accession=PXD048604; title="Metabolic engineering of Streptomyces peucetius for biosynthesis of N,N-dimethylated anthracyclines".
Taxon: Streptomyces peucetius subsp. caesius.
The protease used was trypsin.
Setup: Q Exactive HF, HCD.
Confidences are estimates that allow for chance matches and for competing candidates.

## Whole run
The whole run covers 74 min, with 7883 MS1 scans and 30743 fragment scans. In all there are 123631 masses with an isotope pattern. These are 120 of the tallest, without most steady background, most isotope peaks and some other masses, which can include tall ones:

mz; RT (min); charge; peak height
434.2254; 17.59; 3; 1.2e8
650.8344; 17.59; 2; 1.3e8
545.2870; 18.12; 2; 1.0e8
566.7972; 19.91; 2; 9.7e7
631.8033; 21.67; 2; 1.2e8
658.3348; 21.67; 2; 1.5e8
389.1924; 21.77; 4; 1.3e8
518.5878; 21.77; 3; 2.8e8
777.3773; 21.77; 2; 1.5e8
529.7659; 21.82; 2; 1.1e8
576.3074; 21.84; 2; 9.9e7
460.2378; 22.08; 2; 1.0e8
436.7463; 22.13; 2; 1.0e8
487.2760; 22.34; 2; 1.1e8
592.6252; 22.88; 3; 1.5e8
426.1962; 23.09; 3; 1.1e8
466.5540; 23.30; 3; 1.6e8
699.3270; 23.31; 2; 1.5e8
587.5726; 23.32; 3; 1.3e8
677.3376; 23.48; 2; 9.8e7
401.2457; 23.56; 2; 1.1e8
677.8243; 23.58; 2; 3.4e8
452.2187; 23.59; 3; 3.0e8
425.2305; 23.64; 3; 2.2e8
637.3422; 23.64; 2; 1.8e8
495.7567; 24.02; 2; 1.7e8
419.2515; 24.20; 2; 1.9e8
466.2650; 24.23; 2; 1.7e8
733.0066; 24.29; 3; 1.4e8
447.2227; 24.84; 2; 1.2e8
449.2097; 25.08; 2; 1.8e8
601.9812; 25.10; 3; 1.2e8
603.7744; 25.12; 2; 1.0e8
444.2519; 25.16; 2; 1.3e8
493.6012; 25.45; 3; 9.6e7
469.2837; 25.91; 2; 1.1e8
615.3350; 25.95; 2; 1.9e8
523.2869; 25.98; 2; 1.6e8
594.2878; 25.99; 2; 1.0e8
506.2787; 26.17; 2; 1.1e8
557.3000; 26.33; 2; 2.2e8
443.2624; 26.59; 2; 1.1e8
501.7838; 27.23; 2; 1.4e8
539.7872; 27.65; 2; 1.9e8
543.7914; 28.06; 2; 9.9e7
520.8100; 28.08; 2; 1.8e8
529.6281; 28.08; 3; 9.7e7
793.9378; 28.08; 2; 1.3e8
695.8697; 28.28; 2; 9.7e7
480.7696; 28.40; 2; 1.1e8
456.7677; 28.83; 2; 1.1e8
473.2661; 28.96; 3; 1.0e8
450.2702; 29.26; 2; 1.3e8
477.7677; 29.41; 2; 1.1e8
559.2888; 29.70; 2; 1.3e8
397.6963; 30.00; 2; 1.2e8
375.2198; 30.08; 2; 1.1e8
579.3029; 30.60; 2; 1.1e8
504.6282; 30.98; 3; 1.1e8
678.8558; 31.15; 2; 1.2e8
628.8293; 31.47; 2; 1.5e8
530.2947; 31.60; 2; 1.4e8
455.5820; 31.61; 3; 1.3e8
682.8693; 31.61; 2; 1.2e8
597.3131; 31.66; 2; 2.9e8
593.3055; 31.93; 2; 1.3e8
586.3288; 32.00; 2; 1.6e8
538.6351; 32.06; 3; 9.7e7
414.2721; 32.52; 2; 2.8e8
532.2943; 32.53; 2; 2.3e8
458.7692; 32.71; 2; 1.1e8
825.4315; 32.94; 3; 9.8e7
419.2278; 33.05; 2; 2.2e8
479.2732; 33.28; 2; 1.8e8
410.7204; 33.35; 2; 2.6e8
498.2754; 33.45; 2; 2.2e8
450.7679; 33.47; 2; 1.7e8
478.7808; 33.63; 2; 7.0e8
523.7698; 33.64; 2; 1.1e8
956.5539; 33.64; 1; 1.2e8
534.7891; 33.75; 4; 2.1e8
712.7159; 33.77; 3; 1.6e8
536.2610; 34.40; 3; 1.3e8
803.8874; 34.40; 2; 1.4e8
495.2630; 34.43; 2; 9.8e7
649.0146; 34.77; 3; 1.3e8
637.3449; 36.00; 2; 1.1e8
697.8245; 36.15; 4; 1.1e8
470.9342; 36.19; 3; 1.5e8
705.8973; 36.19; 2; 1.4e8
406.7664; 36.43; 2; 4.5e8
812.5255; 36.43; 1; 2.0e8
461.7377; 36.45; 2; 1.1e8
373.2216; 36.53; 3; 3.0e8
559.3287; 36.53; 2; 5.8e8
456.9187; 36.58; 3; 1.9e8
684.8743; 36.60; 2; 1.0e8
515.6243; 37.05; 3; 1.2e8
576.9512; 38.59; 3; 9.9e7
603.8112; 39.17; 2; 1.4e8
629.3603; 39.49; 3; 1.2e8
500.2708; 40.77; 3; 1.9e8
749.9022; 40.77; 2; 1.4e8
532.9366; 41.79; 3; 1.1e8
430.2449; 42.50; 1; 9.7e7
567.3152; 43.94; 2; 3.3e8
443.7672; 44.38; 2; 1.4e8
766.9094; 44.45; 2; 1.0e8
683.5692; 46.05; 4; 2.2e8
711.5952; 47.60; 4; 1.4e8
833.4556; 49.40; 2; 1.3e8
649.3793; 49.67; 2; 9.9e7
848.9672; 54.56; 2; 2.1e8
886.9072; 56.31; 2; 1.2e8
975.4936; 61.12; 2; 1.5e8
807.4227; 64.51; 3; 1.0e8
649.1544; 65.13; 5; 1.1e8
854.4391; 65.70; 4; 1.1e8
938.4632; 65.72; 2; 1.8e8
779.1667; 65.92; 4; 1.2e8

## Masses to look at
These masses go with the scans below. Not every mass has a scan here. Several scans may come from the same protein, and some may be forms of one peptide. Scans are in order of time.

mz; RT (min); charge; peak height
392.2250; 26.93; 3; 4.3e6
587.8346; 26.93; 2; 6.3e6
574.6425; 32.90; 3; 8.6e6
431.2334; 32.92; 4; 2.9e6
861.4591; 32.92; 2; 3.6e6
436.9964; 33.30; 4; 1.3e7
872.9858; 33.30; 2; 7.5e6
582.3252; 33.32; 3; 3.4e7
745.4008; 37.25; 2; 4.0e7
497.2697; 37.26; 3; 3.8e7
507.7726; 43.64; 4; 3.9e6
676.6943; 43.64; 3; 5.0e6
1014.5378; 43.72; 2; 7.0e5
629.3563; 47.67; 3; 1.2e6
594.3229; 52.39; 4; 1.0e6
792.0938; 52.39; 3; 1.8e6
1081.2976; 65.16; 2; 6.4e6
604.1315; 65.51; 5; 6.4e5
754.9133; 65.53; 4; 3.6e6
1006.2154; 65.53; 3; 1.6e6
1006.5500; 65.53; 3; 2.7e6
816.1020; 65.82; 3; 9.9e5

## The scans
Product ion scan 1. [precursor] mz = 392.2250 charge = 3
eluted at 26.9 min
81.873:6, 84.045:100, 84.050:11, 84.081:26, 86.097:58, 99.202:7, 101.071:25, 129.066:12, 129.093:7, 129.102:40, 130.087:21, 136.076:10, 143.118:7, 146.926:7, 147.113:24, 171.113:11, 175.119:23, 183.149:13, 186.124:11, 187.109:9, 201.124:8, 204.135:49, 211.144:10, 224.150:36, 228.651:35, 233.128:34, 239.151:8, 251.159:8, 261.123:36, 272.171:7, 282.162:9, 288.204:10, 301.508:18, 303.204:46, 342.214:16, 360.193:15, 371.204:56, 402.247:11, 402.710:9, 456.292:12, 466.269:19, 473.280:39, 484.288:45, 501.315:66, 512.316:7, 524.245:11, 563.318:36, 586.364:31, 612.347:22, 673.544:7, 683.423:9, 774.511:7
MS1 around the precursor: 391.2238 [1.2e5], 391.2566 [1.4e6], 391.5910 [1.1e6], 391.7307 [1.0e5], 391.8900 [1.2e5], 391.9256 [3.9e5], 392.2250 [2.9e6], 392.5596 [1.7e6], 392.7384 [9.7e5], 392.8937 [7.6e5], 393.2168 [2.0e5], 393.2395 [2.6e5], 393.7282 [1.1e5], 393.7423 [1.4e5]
Fragment ions:
147.11 → y1 +K
204.14 → y2 +G
303.20 → y3 +V
466.27 → y4 +Y
563.32 → y5 +P
282.16 → y5²⁺
371.20 → b3 +VRD
484.29 → b4 +L
612.35 → b5 +Q
129.10 → y1-H2O
130.09 → y1-NH3
186.12 → y2-H2O
187.11 → y2-NH3
239.15 → b2-NH3
456.29 → a4
360.19 → int. PYV
84.05 → Imm-Q-NH3
84.08 → Imm-K-NH3
86.10 → Imm-L/I
101.07 → Imm-Q
136.08 → Imm-Y
Candidates, best first:
  VRDLQPYVGK, probability 99%
Source protein: 30S ribosomal protein S1 (rpsA, A0ABY6I3I2)

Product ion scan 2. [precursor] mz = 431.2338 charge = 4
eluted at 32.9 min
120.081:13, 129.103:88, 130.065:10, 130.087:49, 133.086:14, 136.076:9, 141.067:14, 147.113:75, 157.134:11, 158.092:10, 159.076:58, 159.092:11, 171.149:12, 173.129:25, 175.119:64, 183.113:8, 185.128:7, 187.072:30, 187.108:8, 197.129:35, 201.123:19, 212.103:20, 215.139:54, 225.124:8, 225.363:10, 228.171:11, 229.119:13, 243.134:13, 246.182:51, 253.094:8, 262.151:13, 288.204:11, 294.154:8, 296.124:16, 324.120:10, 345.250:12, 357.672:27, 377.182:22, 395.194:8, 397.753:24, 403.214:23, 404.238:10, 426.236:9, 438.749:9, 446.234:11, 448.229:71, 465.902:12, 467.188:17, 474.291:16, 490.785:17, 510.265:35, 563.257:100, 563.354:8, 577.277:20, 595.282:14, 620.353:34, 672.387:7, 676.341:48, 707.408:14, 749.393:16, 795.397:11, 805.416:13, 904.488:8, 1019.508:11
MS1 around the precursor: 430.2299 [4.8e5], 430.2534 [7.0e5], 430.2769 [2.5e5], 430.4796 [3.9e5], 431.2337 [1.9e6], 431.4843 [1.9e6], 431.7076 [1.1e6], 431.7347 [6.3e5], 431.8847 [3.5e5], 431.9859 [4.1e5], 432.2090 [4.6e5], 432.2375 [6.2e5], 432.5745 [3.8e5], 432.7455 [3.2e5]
Fragment ions:
147.11 → y1 +K
246.18 → y2 +V
345.25 → y3 +V
173.13 → y3²⁺
474.29 → y4 +E
243.13 → b2 +EL
129.10 → y1-H2O
130.09 → y1-NH3
228.17 → y2-H2O
225.12 → b2-H2O
805.42 → b7-H2O
403.21 → b7-H2O²⁺
904.49 → b8-H2O
1019.51 → b9-H2O
510.27 → b9-H2O²⁺
215.14 → a2
467.19 → int. HDVD
Candidates, best first:
  ELSIKHDVDPNEVVK, probability 90%
Source protein: 30S ribosomal protein S1 (rpsA, A0ABY6I3I2)

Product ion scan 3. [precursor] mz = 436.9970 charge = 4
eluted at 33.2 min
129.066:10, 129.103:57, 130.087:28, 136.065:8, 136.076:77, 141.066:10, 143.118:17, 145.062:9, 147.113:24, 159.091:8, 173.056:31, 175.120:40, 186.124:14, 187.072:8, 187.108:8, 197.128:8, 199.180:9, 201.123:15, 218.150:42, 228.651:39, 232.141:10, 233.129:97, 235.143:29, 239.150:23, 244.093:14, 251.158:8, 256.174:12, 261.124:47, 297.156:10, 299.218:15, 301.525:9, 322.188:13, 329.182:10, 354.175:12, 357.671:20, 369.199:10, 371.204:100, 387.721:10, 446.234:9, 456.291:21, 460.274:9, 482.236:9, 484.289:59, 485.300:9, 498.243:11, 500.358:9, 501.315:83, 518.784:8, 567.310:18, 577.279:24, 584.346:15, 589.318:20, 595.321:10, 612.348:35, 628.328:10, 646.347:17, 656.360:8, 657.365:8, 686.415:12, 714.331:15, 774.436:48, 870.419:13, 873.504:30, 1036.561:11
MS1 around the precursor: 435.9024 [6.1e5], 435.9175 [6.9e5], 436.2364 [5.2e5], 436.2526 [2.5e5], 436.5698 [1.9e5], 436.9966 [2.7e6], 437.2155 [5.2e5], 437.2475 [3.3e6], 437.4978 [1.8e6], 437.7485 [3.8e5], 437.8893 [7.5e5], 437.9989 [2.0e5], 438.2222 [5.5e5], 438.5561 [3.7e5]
Against scan 1, the neutral mass is about 570.31 Da heavier. Shared peaks include scan 1's b3, b4, b5 and y1. Shifted by that mass, divided by the ion's charge: that scan's y2 to 774.44 (y7 here), y3 to 873.50 (y8 here), y4 to 1036.56 (y9 here), y5²⁺ to 567.31 (y10²⁺ here).
Fragment ions:
147.11 → y1 +K
218.15 → y2 +A
460.27 → y4 +LE
589.32 → y5 +E
774.44 → y7 +GK
387.72 → y7²⁺
873.50 → y8 +V
1036.56 → y9 +Y
518.78 → y9²⁺
567.31 → y10²⁺ +P
256.17 → b2 +VR
371.20 → b3 +D
484.29 → b4 +L
612.35 → b5 +Q
129.10 → y1-H2O
130.09 → y1-NH3
201.12 → y2-NH3
329.18 → y3-H2O
239.15 → b2-NH3
354.18 → b3-NH3
595.32 → b5-NH3
456.29 → a4
186.12 → int. GK
233.13 → int. PY-CO
261.12 → int. PY
136.08 → Imm-Y
Candidates, best first:
  VRDLQPYVGKELEAK, probability 99%
Source protein: 30S ribosomal protein S1 (rpsA, A0ABY6I3I2)
Probable co-eluting peptide: DGAVVGVHMVGDR, 3+, precursor 437.89. Ions: b2 173.06, y1 175.12, b3 244.09, y4 446.23, y5 577.28, y6 714.33, y8 870.42

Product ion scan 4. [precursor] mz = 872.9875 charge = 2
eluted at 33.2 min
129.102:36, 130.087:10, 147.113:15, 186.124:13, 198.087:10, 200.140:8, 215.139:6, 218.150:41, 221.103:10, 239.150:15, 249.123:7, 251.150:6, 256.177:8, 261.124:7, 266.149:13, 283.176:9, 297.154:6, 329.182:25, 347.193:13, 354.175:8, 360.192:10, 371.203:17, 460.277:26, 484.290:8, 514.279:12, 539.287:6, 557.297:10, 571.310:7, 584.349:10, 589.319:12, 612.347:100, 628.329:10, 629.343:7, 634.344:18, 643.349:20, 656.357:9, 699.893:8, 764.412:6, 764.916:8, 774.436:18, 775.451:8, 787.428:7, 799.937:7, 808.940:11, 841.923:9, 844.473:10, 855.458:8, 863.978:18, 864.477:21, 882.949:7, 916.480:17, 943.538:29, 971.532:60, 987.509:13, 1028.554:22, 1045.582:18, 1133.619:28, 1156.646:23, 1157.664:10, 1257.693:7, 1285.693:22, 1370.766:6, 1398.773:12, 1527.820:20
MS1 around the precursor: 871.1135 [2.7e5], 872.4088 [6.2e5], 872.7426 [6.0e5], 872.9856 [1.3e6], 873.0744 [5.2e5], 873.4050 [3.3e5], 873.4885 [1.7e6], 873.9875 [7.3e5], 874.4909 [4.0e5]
Same neutral mass as scan 3, in a different charge state and at about the same time. The peaks in common include that scan's b3, b4, b5, y1, y2, y4, y5 and y7.
Fragment ions:
147.11 → y1 +K
218.15 → y2 +A
347.19 → y3 +E
460.28 → y4 +L
589.32 → y5 +E
774.44 → y7 +GK
1133.62 → y10 +PYV
256.18 → b2 +VR
371.20 → b3 +D
484.29 → b4 +L
612.35 → b5 +Q
971.53 → b8 +PYV
1028.55 → b9 +G
1156.65 → b10 +K
1285.69 → b11 +E
643.35 → b11²⁺
1398.77 → b12 +L
699.89 → b12²⁺
1527.82 → b13 +E
764.41 → b13²⁺
799.94 → b14²⁺ +A
129.10 → y1-H2O
130.09 → y1-NH3
200.14 → y2-H2O
329.18 → y3-H2O
571.31 → y5-H2O
239.15 → b2-NH3
354.18 → b3-NH3
634.34 → b11-H2O²⁺
584.35 → a5
943.54 → a8
1257.69 → a11
863.98 → precursor-H2O²⁺
864.48 → precursor-NH3²⁺
186.12 → int. GK
261.12 → int. PY
360.19 → int. PYV
764.92 → b13²⁺ isotope
Candidates, best first:
  VRDLQPYVGKELEAK, probability 99%
Source protein: 30S ribosomal protein S1 (rpsA, A0ABY6I3I2)

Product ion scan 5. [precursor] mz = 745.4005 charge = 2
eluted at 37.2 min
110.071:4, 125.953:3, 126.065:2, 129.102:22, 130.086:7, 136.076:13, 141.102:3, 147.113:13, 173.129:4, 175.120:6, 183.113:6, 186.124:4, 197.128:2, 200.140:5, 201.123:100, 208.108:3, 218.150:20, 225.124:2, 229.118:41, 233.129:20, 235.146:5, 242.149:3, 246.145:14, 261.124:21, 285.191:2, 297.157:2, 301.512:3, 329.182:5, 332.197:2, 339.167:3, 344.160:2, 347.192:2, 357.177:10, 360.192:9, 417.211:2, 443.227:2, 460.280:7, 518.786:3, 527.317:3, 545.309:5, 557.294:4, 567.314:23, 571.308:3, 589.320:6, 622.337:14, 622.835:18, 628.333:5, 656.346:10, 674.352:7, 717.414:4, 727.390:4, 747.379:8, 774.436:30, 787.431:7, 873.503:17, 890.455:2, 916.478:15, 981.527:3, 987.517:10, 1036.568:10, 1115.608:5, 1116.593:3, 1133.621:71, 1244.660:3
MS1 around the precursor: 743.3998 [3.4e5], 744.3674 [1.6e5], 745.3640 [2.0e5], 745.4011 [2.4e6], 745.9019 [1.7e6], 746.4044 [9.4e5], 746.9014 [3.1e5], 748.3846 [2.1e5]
Against scan 3, the neutral mass is about 255.17 Da lighter. Shared peaks include scan 3's y2, y4, y5, y7, y8, y9, y9²⁺ and y10²⁺. Shifted by that mass: that scan's b4 to 229.12 (b2 here), b5 to 357.18 (b3 here).
Fragment ions:
147.11 → y1 +K
218.15 → y2 +A
347.19 → y3 +E
460.28 → y4 +L
589.32 → y5 +E
717.41 → y6 +K
774.44 → y7 +G
873.50 → y8 +V
1036.57 → y9 +Y
518.79 → y9²⁺
1133.62 → y10 +P
567.31 → y10²⁺
229.12 → b2 +DL
357.18 → b3 +Q
129.10 → y1-H2O
130.09 → y1-NH3
200.14 → y2-H2O
571.31 → y5-H2O
1115.61 → y10-H2O
1116.59 → y10-NH3
1244.66 → y11-NH3
622.34 → y11-H2O²⁺
622.84 → y11-NH3²⁺
339.17 → b3-H2O
201.12 → a2
329.18 → a3
186.12 → int. GK
233.13 → int. PY-CO
242.15 → int. LQ
261.12 → int. PY
285.19 → int. VGK
360.19 → int. PYV
417.21 → int. PYVG
545.31 → int. PYVGK
674.35 → int. PYVGKE
136.08 → Imm-Y
Candidates, best first:
  DLQPYVGKELEAK, probability 99%
Source protein: 30S ribosomal protein S1 (rpsA, A0ABY6I3I2)

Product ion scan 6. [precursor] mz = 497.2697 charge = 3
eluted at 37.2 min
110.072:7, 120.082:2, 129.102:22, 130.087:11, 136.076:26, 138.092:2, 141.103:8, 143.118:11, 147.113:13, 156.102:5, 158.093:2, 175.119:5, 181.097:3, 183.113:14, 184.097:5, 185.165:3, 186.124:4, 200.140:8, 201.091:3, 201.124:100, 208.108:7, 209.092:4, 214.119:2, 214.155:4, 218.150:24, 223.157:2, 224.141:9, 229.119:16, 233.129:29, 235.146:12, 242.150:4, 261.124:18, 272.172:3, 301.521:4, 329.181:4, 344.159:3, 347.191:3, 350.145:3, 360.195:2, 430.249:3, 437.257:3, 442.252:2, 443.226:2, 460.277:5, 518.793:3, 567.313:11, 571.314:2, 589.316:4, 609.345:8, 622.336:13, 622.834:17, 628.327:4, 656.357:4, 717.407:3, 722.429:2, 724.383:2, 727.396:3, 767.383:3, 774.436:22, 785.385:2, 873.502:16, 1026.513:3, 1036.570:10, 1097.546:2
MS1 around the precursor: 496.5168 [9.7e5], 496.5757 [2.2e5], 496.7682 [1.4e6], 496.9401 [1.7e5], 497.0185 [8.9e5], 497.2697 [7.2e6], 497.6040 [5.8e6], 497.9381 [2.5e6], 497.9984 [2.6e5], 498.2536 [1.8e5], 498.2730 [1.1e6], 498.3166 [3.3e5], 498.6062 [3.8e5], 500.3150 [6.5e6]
Same neutral mass as scan 5, in a different charge state and at about the same time. Recurring here: that scan's y4, y5, y6, y7, y8, y9, y9²⁺ and y10²⁺.
Fragment ions:
147.11 → y1 +K
218.15 → y2 +A
347.19 → y3 +E
460.28 → y4 +L
589.32 → y5 +E
717.41 → y6 +K
774.44 → y7 +G
873.50 → y8 +V
437.26 → y8²⁺
1036.57 → y9 +Y
518.79 → y9²⁺
567.31 → y10²⁺ +P
229.12 → b2 +DL
129.10 → y1-H2O
130.09 → y1-NH3
200.14 → y2-H2O
571.31 → y5-H2O
622.34 → y11-H2O²⁺
622.83 → y11-NH3²⁺
201.12 → a2
329.18 → a3
186.12 → int. GK
214.16 → int. LQ-CO
233.13 → int. PY-CO
242.15 → int. LQ
261.12 → int. PY
136.08 → Imm-Y
Candidates, best first:
  DLQPYVGKELEAK, probability 99%
Source protein: 30S ribosomal protein S1 (rpsA, A0ABY6I3I2)

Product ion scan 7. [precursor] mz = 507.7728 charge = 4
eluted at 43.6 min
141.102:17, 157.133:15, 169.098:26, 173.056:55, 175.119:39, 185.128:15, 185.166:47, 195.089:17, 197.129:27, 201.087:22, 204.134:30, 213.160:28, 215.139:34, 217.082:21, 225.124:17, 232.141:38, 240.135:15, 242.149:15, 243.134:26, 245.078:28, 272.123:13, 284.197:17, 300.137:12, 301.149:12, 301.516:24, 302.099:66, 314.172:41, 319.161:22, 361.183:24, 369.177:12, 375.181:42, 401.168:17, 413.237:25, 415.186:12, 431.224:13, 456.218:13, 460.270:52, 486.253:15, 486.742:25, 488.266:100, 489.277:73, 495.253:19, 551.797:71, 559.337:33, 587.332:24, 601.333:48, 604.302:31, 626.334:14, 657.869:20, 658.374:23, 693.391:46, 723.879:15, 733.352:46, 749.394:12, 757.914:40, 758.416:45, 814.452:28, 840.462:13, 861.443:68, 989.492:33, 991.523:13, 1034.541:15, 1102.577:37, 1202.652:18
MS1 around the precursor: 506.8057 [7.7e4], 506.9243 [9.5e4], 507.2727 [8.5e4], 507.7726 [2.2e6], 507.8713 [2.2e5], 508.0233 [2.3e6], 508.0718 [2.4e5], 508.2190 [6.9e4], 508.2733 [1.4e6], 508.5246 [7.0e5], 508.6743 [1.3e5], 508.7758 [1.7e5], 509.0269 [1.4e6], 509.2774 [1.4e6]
Fragment ions:
175.12 → y1 +R
232.14 → y2 +G
361.18 → y3 +E
489.28 → y4 +K
604.30 → y5 +D
733.35 → y6 +E
861.44 → y7 +K
431.22 → y7²⁺
989.49 → y8 +Q
495.25 → y8²⁺
1102.58 → y9 +L
551.80 → y9²⁺
601.33 → y10²⁺ +V
657.87 → y11²⁺ +L
693.39 → y12²⁺ +A
757.91 → y13²⁺ +E
814.45 → y14²⁺ +I
272.12 → b3 +VGD
401.17 → b4 +E
486.25 → y8-H2O²⁺
486.74 → y8-NH3²⁺
749.39 → y13-NH3²⁺
157.13 → int. AL-CO
173.06 → int. GD
185.13 → int. AL
185.17 → int. LV-CO
201.09 → int. EA
213.16 → int. LV
215.14 → int. EI-CO
217.08 → int. DE-CO
225.12 → int. EI-H2O
242.15 → int. LQ
243.13 → int. EI
245.08 → int. DE
284.20 → int. ALV
302.10 → int. GDE
314.17 → int. IEA
413.24 → int. EALV
415.19 → int. GDEI
658.37 → y11²⁺ isotope
758.42 → y13²⁺ isotope
Candidates, best first:
  VGDEIEALVLQKEDKEGR, probability 99%
Source protein: 30S ribosomal protein S1 (rpsA, A0ABY6I3I2)

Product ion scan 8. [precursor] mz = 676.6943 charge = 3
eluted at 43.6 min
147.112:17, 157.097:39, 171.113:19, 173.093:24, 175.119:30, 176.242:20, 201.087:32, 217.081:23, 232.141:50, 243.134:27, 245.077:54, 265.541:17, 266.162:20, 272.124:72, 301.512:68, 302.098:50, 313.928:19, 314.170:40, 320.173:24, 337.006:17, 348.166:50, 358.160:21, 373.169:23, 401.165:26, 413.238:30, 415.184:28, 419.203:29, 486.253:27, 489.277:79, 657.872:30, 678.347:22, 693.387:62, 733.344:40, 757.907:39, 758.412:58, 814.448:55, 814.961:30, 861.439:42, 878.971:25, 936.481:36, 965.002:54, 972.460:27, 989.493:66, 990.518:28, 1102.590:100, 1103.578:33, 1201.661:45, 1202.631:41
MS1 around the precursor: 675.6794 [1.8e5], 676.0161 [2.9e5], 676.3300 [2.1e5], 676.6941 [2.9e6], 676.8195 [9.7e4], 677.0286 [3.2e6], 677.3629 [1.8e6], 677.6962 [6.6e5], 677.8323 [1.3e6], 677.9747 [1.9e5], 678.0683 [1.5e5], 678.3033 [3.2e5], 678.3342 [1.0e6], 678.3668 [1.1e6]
Same neutral mass as scan 7, in a different charge state and at about the same time. Recurring here: scan 7's y6, y7, y8, y9, y11²⁺, y12²⁺, y13²⁺ and y14²⁺.
Fragment ions:
175.12 → y1 +R
232.14 → y2 +G
489.28 → y4 +KE
733.34 → y6 +ED
861.44 → y7 +K
989.49 → y8 +Q
1102.59 → y9 +L
1201.66 → y10 +V
657.87 → y11²⁺ +L
693.39 → y12²⁺ +A
757.91 → y13²⁺ +E
814.45 → y14²⁺ +I
878.97 → y15²⁺ +E
936.48 → y16²⁺ +D
965.00 → y17²⁺ +G
157.10 → b2 +VG
272.12 → b3 +D
401.17 → b4 +E
972.46 → y8-NH3
486.25 → y8-H2O²⁺
373.17 → a4
173.09 → int. EA-CO
201.09 → int. EA
217.08 → int. DE-CO
243.13 → int. EI
245.08 → int. DE
302.10 → int. GDE
314.17 → int. IEA
358.16 → int. DEI
413.24 → int. EALV
415.18 → int. GDEI
758.41 → y13²⁺ isotope
Candidates, best first:
  VGDEIEALVLQKEDKEGR, probability 99%
Source protein: 30S ribosomal protein S1 (rpsA, A0ABY6I3I2)

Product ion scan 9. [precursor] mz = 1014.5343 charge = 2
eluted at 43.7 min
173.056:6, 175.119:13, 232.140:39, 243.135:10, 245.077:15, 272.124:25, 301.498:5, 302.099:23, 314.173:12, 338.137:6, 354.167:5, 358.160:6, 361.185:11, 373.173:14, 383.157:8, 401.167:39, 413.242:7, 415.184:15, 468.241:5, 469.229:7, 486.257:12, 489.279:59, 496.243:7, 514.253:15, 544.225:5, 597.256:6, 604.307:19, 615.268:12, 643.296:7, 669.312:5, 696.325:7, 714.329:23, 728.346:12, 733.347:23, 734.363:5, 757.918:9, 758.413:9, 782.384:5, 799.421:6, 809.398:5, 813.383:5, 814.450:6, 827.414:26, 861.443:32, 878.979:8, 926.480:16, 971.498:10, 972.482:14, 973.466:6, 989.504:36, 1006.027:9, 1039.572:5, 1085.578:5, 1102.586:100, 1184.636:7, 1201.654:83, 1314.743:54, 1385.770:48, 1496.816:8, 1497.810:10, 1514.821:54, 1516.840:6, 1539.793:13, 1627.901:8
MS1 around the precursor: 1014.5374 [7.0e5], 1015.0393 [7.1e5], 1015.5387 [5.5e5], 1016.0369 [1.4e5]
The same neutral mass as scan 8, in a different charge state and at about the same time. Shared peaks include that scan's y6, y7, y8, y9, y10, y13²⁺, y14²⁺ and y15²⁺.
Fragment ions:
175.12 → y1 +R
232.14 → y2 +G
361.19 → y3 +E
489.28 → y4 +K
604.31 → y5 +D
733.35 → y6 +E
861.44 → y7 +K
989.50 → y8 +Q
1102.59 → y9 +L
1201.65 → y10 +V
1314.74 → y11 +L
1385.77 → y12 +A
1514.82 → y13 +E
757.92 → y13²⁺
1627.90 → y14 +I
814.45 → y14²⁺
878.98 → y15²⁺ +E
272.12 → b3 +VGD
401.17 → b4 +E
514.25 → b5 +I
643.30 → b6 +E
714.33 → b7 +A
827.41 → b8 +L
926.48 → b9 +V
1039.57 → b10 +L
1539.79 → b14
971.50 → y8-H2O
972.48 → y8-NH3
1184.64 → y10-NH3
1496.82 → y13-H2O
1497.81 → y13-NH3
383.16 → b4-H2O
496.24 → b5-H2O
696.33 → b7-H2O
809.40 → b8-H2O
373.17 → a4
486.26 → a5
799.42 → a8
1006.03 → precursor-NH3²⁺
173.06 → int. GD
243.14 → int. EI
245.08 → int. DE
302.10 → int. GDE
314.17 → int. IEA
358.16 → int. DEI
413.24 → int. EALV
415.18 → int. GDEI
758.41 → y13²⁺ isotope
Candidates, best first:
  VGDEIEALVLQKEDKEGR, probability 99%
Source protein: 30S ribosomal protein S1 (rpsA, A0ABY6I3I2)

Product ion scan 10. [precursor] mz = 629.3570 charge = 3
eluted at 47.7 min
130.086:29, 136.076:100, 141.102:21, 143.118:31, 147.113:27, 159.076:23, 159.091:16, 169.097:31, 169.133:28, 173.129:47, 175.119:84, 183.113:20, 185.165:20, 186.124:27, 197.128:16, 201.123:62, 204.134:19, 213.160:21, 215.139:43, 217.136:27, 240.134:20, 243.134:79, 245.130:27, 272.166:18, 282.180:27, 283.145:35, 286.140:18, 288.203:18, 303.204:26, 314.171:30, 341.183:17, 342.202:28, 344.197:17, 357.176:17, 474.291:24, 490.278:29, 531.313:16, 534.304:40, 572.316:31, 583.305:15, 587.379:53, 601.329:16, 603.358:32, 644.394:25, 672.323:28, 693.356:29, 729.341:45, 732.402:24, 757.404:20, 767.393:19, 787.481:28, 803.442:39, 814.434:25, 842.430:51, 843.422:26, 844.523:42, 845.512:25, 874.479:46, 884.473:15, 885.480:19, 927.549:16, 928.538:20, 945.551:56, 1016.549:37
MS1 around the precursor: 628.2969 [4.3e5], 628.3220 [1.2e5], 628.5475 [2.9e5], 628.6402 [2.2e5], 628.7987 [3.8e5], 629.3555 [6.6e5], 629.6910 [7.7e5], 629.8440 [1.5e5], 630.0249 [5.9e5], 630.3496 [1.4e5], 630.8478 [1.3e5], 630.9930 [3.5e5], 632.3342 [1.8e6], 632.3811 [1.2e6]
Fragment ions:
147.11 → y1 +K
173.13 → y3²⁺ +VV
474.29 → y4 +E
587.38 → y5 +I
787.48 → y7 +TV
844.52 → y8 +G
945.55 → y9 +T
672.32 → b5
729.34 → b6 +G
842.43 → b7 +I
130.09 → y1-NH3
927.55 → y9-H2O
928.54 → y9-NH3
282.18 → b2-NH3
141.10 → b2-H2O²⁺
143.12 → a1
814.43 → a7
286.14 → int. DGI
342.20 → int. VIE
Candidates, best first:
  (cam)-IKEEDGIVTGTVIEVVK, probability 50%
  IK(cam)EEDGIVTGTVIEVVK, probability 20%
The peaks do not settle the modification site.
Source protein: 30S ribosomal protein S1 (rpsA, A0ABY6I3I2), if the peptide is right

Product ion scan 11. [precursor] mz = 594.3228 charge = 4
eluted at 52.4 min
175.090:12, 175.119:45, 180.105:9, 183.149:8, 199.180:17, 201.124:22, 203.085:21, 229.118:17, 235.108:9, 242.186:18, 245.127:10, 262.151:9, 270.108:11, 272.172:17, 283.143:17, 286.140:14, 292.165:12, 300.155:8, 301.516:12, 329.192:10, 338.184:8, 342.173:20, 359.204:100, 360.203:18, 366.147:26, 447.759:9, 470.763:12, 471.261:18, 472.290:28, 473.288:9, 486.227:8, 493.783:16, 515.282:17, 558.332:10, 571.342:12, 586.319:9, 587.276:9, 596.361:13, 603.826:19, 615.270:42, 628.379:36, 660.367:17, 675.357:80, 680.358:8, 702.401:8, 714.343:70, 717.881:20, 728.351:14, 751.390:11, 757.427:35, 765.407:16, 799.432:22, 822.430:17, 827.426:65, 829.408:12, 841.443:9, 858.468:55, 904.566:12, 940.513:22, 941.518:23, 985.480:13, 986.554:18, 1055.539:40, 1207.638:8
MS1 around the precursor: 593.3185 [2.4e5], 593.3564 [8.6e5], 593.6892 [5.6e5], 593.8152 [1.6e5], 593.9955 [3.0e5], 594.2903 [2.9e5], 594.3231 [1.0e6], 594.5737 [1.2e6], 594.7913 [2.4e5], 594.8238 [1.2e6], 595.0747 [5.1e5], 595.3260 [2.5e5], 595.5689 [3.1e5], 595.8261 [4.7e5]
Fragment ions:
175.12 → y1 +R
262.15 → y2 +S
359.20 → y3 +P
180.11 → y3²⁺
472.29 → y4 +I
628.38 → y6 +GV
757.43 → y7 +E
858.47 → y8 +T
986.55 → y9 +K
493.78 → y9²⁺
603.83 → y11²⁺ +GY
660.37 → y12²⁺ +I
717.88 → y13²⁺ +D
486.23 → b4
615.27 → b5 +E
714.34 → b6 +V
827.43 → b7 +L
940.51 → b8 +L
470.76 → b8²⁺
1055.54 → b9 +D
245.13 → y2-NH3
342.17 → y3-NH3
841.44 → y8-NH3
765.41 → y14-H2O²⁺
235.11 → b4-NH3²⁺
1207.64 → b11-H2O
587.28 → a5
799.43 → a7
201.12 → int. EV-CO
229.12 → int. EV
286.14 → int. DIG
292.17 → int. YK
941.52 → b8 isotope
Candidates, best first:
  VDRDEVLLDIGYKTEGVIPSR, probability 99%
Source protein: 30S ribosomal protein S1 (rpsA, A0ABY6I3I2)

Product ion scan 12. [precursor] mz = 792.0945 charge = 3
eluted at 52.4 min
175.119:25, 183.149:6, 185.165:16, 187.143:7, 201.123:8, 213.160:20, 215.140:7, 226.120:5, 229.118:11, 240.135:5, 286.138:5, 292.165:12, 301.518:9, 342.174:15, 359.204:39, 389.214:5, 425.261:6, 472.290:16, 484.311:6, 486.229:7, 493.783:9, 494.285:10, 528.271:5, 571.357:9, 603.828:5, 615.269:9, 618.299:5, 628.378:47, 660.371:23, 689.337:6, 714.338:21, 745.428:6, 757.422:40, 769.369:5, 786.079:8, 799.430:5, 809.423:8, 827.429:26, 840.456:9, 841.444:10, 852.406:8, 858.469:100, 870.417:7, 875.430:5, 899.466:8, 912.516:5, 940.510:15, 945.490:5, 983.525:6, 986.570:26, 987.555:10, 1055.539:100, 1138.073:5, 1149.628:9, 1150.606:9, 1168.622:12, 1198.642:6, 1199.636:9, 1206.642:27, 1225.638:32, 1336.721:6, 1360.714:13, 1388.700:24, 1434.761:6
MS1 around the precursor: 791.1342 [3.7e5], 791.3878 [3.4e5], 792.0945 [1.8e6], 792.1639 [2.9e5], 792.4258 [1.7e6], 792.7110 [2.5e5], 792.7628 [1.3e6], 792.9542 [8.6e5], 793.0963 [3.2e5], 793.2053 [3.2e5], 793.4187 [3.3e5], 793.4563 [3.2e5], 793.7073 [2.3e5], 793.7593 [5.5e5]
The same neutral mass as scan 11, at another charge and at about the same time. Recurring here: scan 11's y4, y6, y7, y8, y9, y9²⁺, y11²⁺ and y12²⁺.
Fragment ions:
175.12 → y1 +R
359.20 → y3 +PS
472.29 → y4 +I
571.36 → y5 +V
628.38 → y6 +G
757.42 → y7 +E
858.47 → y8 +T
986.57 → y9 +K
493.78 → y9²⁺
1149.63 → y10 +Y
1206.64 → y11 +G
603.83 → y11²⁺
660.37 → y12²⁺ +I
1434.76 → y13 +D
486.23 → b4
615.27 → b5 +E
714.34 → b6 +V
827.43 → b7 +L
940.51 → b8 +L
1055.54 → b9 +D
528.27 → b9²⁺
1168.62 → b10 +I
1225.64 → b11 +G
1388.70 → b12 +Y
809.42 → b14²⁺ +KT
342.17 → y3-NH3
840.46 → y8-H2O
841.44 → y8-NH3
1150.61 → b10-H2O
799.43 → a7
912.52 → a8
1360.71 → a12
185.17 → int. VL-CO
201.12 → int. EV-CO
213.16 → int. VL
229.12 → int. EV
286.14 → int. DIG
292.17 → int. YK
494.29 → y9²⁺ isotope
Candidates, best first:
  VDRDEVLLDIGYKTEGVIPSR, probability 99%
Source protein: 30S ribosomal protein S1 (rpsA, A0ABY6I3I2)

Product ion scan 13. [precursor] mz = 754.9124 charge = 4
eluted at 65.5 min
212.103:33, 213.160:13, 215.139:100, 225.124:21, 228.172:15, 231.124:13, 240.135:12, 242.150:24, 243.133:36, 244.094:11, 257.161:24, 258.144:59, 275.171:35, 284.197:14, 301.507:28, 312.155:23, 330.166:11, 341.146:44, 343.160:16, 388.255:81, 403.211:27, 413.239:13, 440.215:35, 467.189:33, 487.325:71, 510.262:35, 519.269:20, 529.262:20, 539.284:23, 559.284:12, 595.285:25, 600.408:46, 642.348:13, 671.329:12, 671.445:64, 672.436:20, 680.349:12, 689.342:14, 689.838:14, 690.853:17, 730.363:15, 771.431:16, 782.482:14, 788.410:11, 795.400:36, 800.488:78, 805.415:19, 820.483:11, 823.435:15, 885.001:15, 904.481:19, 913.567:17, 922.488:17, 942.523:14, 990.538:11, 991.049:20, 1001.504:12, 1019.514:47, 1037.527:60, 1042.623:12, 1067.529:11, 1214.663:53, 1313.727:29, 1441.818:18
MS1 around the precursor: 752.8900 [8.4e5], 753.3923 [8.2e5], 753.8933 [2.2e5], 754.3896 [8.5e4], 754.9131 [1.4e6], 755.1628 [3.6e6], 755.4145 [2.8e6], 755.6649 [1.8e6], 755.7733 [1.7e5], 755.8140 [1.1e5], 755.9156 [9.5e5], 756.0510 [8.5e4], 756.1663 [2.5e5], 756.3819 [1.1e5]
Compared with scan 2, this peptide measures about 1294.71 Da heavier. The peaks in common include that scan's b2. Moved by the same mass, divided by the ion's charge: that scan's y1 to 1441.82 (y13 here), y3²⁺ to 820.48 (y15²⁺ here).
Fragment ions:
275.17 → y2 +QK
388.26 → y3 +L
487.33 → y4 +V
600.41 → y5 +L
671.45 → y6 +A
800.49 → y7 +E
913.57 → y8 +I
1042.62 → y9 +E
1214.66 → y11 +GD
1313.73 → y12 +V
1441.82 → y13 +K
820.48 → y15²⁺ +VV
885.00 → y16²⁺ +E
990.54 → y18²⁺ +PN
243.13 → b2 +EL
330.17 → b3 +S
823.44 → b7
922.49 → b8 +V
1037.53 → b9 +D
519.27 → b9²⁺
689.34 → b12²⁺ +PNE
788.41 → b14²⁺ +VV
257.16 → y2-H2O
258.14 → y2-NH3
782.48 → y7-H2O
225.12 → b2-H2O
312.16 → b3-H2O
805.42 → b7-H2O
403.21 → b7-H2O²⁺
904.48 → b8-H2O
1019.51 → b9-H2O
510.26 → b9-H2O²⁺
559.28 → b10-NH3²⁺
730.36 → b13-NH3²⁺
215.14 → a2
212.10 → int. PN
213.16 → int. LV
228.17 → int. VK
242.15 → int. LQ
244.09 → int. NE
284.20 → int. ALV
341.15 → int. PNE
343.16 → int. NEV
413.24 → int. EALV
440.22 → int. PNEV
467.19 → int. HDVD
539.28 → int. PNEVV
689.84 → b12²⁺ isotope
Candidates, best first:
  ELSIKHDVDPNEVVKVGDEIEALVLQK, probability 99%
Source protein: 30S ribosomal protein S1 (rpsA, A0ABY6I3I2)

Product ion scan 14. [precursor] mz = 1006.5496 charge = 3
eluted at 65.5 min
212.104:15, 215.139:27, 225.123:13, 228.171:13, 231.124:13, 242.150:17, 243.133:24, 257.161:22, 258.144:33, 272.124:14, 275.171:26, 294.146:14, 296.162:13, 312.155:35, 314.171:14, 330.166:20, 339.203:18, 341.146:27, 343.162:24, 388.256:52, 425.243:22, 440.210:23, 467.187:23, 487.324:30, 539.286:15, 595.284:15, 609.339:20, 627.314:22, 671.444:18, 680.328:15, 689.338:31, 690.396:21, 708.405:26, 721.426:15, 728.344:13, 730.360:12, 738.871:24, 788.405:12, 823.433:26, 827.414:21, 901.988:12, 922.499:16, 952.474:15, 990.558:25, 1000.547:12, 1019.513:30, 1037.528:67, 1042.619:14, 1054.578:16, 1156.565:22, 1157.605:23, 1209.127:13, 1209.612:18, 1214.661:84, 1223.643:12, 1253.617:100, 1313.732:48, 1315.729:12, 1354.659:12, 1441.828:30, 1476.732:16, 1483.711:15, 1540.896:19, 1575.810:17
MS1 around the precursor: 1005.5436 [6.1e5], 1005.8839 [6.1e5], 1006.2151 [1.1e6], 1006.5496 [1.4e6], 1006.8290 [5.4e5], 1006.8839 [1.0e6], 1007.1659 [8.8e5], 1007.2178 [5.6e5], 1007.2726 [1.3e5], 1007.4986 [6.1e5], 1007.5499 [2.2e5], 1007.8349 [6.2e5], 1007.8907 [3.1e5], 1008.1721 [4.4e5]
Fragment ions:
275.17 → y2 +QK
388.26 → y3 +L
487.32 → y4 +V
671.44 → y6 +AL
1042.62 → y9 +EIE
1214.66 → y11 +GD
1313.73 → y12 +V
1441.83 → y13 +K
1540.90 → y14 +V
990.56 → y18²⁺
1223.64 → y22²⁺
243.13 → b2 +EL
330.17 → b3 +S
708.41 → b6 +IKH
823.43 → b7 +D
922.50 → b8 +V
1037.53 → b9 +D
689.34 → b12²⁺ +PNE
1476.73 → b13 +V
738.87 → b13²⁺
1575.81 → b14 +V
788.41 → b14²⁺
901.99 → b16²⁺ +KV
257.16 → y2-H2O
258.14 → y2-NH3
225.12 → b2-H2O
312.16 → b3-H2O
425.24 → b4-H2O
690.40 → b6-H2O
1019.51 → b9-H2O
680.33 → b12-H2O²⁺
730.36 → b13-NH3²⁺
215.14 → a2
212.10 → int. PN
228.17 → int. VK
242.15 → int. LQ
272.12 → int. VGD
296.16 → int. IEA-H2O
314.17 → int. IEA
341.15 → int. PNE
343.16 → int. NEV
467.19 → int. HDVD
539.29 → int. PNEVV
Candidates, best first:
  ELSIKHDVDPNEVVKVGDEIEALVLQK with an M+1 precursor, probability 99%
Source protein: 30S ribosomal protein S1 (rpsA, A0ABY6I3I2)

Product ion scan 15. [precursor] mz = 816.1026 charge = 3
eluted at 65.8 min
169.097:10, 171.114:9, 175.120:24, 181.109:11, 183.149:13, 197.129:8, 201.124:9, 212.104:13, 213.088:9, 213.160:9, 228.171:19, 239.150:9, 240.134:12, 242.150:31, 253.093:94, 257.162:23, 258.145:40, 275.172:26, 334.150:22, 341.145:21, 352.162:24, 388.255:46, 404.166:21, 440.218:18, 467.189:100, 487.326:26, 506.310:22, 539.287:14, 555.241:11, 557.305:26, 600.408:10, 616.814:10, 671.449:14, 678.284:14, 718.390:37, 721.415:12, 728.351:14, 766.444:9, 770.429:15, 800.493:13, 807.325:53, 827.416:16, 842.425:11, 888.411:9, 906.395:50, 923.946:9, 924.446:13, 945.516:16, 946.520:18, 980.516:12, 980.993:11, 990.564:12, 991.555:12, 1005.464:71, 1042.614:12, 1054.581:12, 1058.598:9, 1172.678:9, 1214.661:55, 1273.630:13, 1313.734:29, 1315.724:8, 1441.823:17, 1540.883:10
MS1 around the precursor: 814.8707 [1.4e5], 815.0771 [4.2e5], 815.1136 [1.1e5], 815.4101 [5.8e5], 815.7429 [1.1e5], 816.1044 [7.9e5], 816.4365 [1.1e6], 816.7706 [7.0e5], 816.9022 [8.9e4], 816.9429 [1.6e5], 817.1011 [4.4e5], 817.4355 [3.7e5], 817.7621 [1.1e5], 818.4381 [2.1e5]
Compared with scan 13, the neutral mass is about 570.33 Da lighter. Recurring here: scan 13's y4, y5, y6, y7, y9, y11, y12 and y13. Moved by the same mass, divided by the ion's charge: that scan's b7 to 253.09 (b2 here), b8 to 352.16 (b3 here), b9 to 467.19 (b4 here), b12²⁺ to 404.17 (b7²⁺ here).
Fragment ions:
275.17 → y2 +QK
388.26 → y3 +L
487.33 → y4 +V
600.41 → y5 +L
671.45 → y6 +A
800.49 → y7 +E
1042.61 → y9 +EI
1214.66 → y11 +GD
1313.73 → y12 +V
1441.82 → y13 +K
721.42 → y13²⁺
1540.88 → y14 +V
990.56 → y18²⁺
253.09 → b2 +HD
352.16 → b3 +V
467.19 → b4 +D
678.28 → b6 +PN
807.33 → b7 +E
404.17 → b7²⁺
906.40 → b8 +V
1005.46 → b9 +V
616.81 → b11²⁺ +KV
923.95 → b17²⁺
257.16 → y2-H2O
258.15 → y2-NH3
334.15 → b3-H2O
212.10 → int. PN
213.09 → int. DP
213.16 → int. LV
228.17 → int. VK
242.15 → int. LQ
341.15 → int. PNE
539.29 → int. PNEVV
924.45 → b17²⁺ isotope
Candidates, best first:
  HDVDPNEVVKVGDEIEALVLQK, probability 99%
Source protein: 30S ribosomal protein S1 (rpsA, A0ABY6I3I2)

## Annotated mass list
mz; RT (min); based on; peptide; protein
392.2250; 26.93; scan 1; VRDLQPYVGK; rpsA
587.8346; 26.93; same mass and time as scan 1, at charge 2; VRDLQPYVGK; rpsA
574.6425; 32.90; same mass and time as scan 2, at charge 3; ELSIKHDVDPNEVVK; rpsA
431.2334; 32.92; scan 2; ELSIKHDVDPNEVVK; rpsA
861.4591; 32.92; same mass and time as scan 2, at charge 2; ELSIKHDVDPNEVVK; rpsA
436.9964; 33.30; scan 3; VRDLQPYVGKELEAK; rpsA
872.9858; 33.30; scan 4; VRDLQPYVGKELEAK; rpsA
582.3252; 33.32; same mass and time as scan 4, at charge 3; VRDLQPYVGKELEAK; rpsA
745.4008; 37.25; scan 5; DLQPYVGKELEAK; rpsA
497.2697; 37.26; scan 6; DLQPYVGKELEAK; rpsA
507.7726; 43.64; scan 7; VGDEIEALVLQKEDKEGR; rpsA
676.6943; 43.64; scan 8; VGDEIEALVLQKEDKEGR; rpsA
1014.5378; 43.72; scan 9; VGDEIEALVLQKEDKEGR; rpsA
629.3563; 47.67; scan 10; (cam)-IKEEDGIVTGTVIEVVK (only a guess); rpsA, if the peptide is right
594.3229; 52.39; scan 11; VDRDEVLLDIGYKTEGVIPSR; rpsA
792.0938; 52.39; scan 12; VDRDEVLLDIGYKTEGVIPSR; rpsA
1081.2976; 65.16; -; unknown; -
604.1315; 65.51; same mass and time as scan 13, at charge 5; ELSIKHDVDPNEVVKVGDEIEALVLQK; rpsA
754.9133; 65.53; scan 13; ELSIKHDVDPNEVVKVGDEIEALVLQK; rpsA
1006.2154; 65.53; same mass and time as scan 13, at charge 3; ELSIKHDVDPNEVVKVGDEIEALVLQK; rpsA
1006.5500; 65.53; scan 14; ELSIKHDVDPNEVVKVGDEIEALVLQK with an M+1 precursor; rpsA
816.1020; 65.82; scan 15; HDVDPNEVVKVGDEIEALVLQK; rpsA

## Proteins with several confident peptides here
- Scans 1, 2, 3, 4, 5, 6, 7, 8, 9, 11, 12, 13, 14 and 15: 8 peptides of 30S ribosomal protein S1 (rpsA, A0ABY6I3I2). These scans cover residues 49-102 and 161-175 of its 500 residues. Scan 10 may belong here too.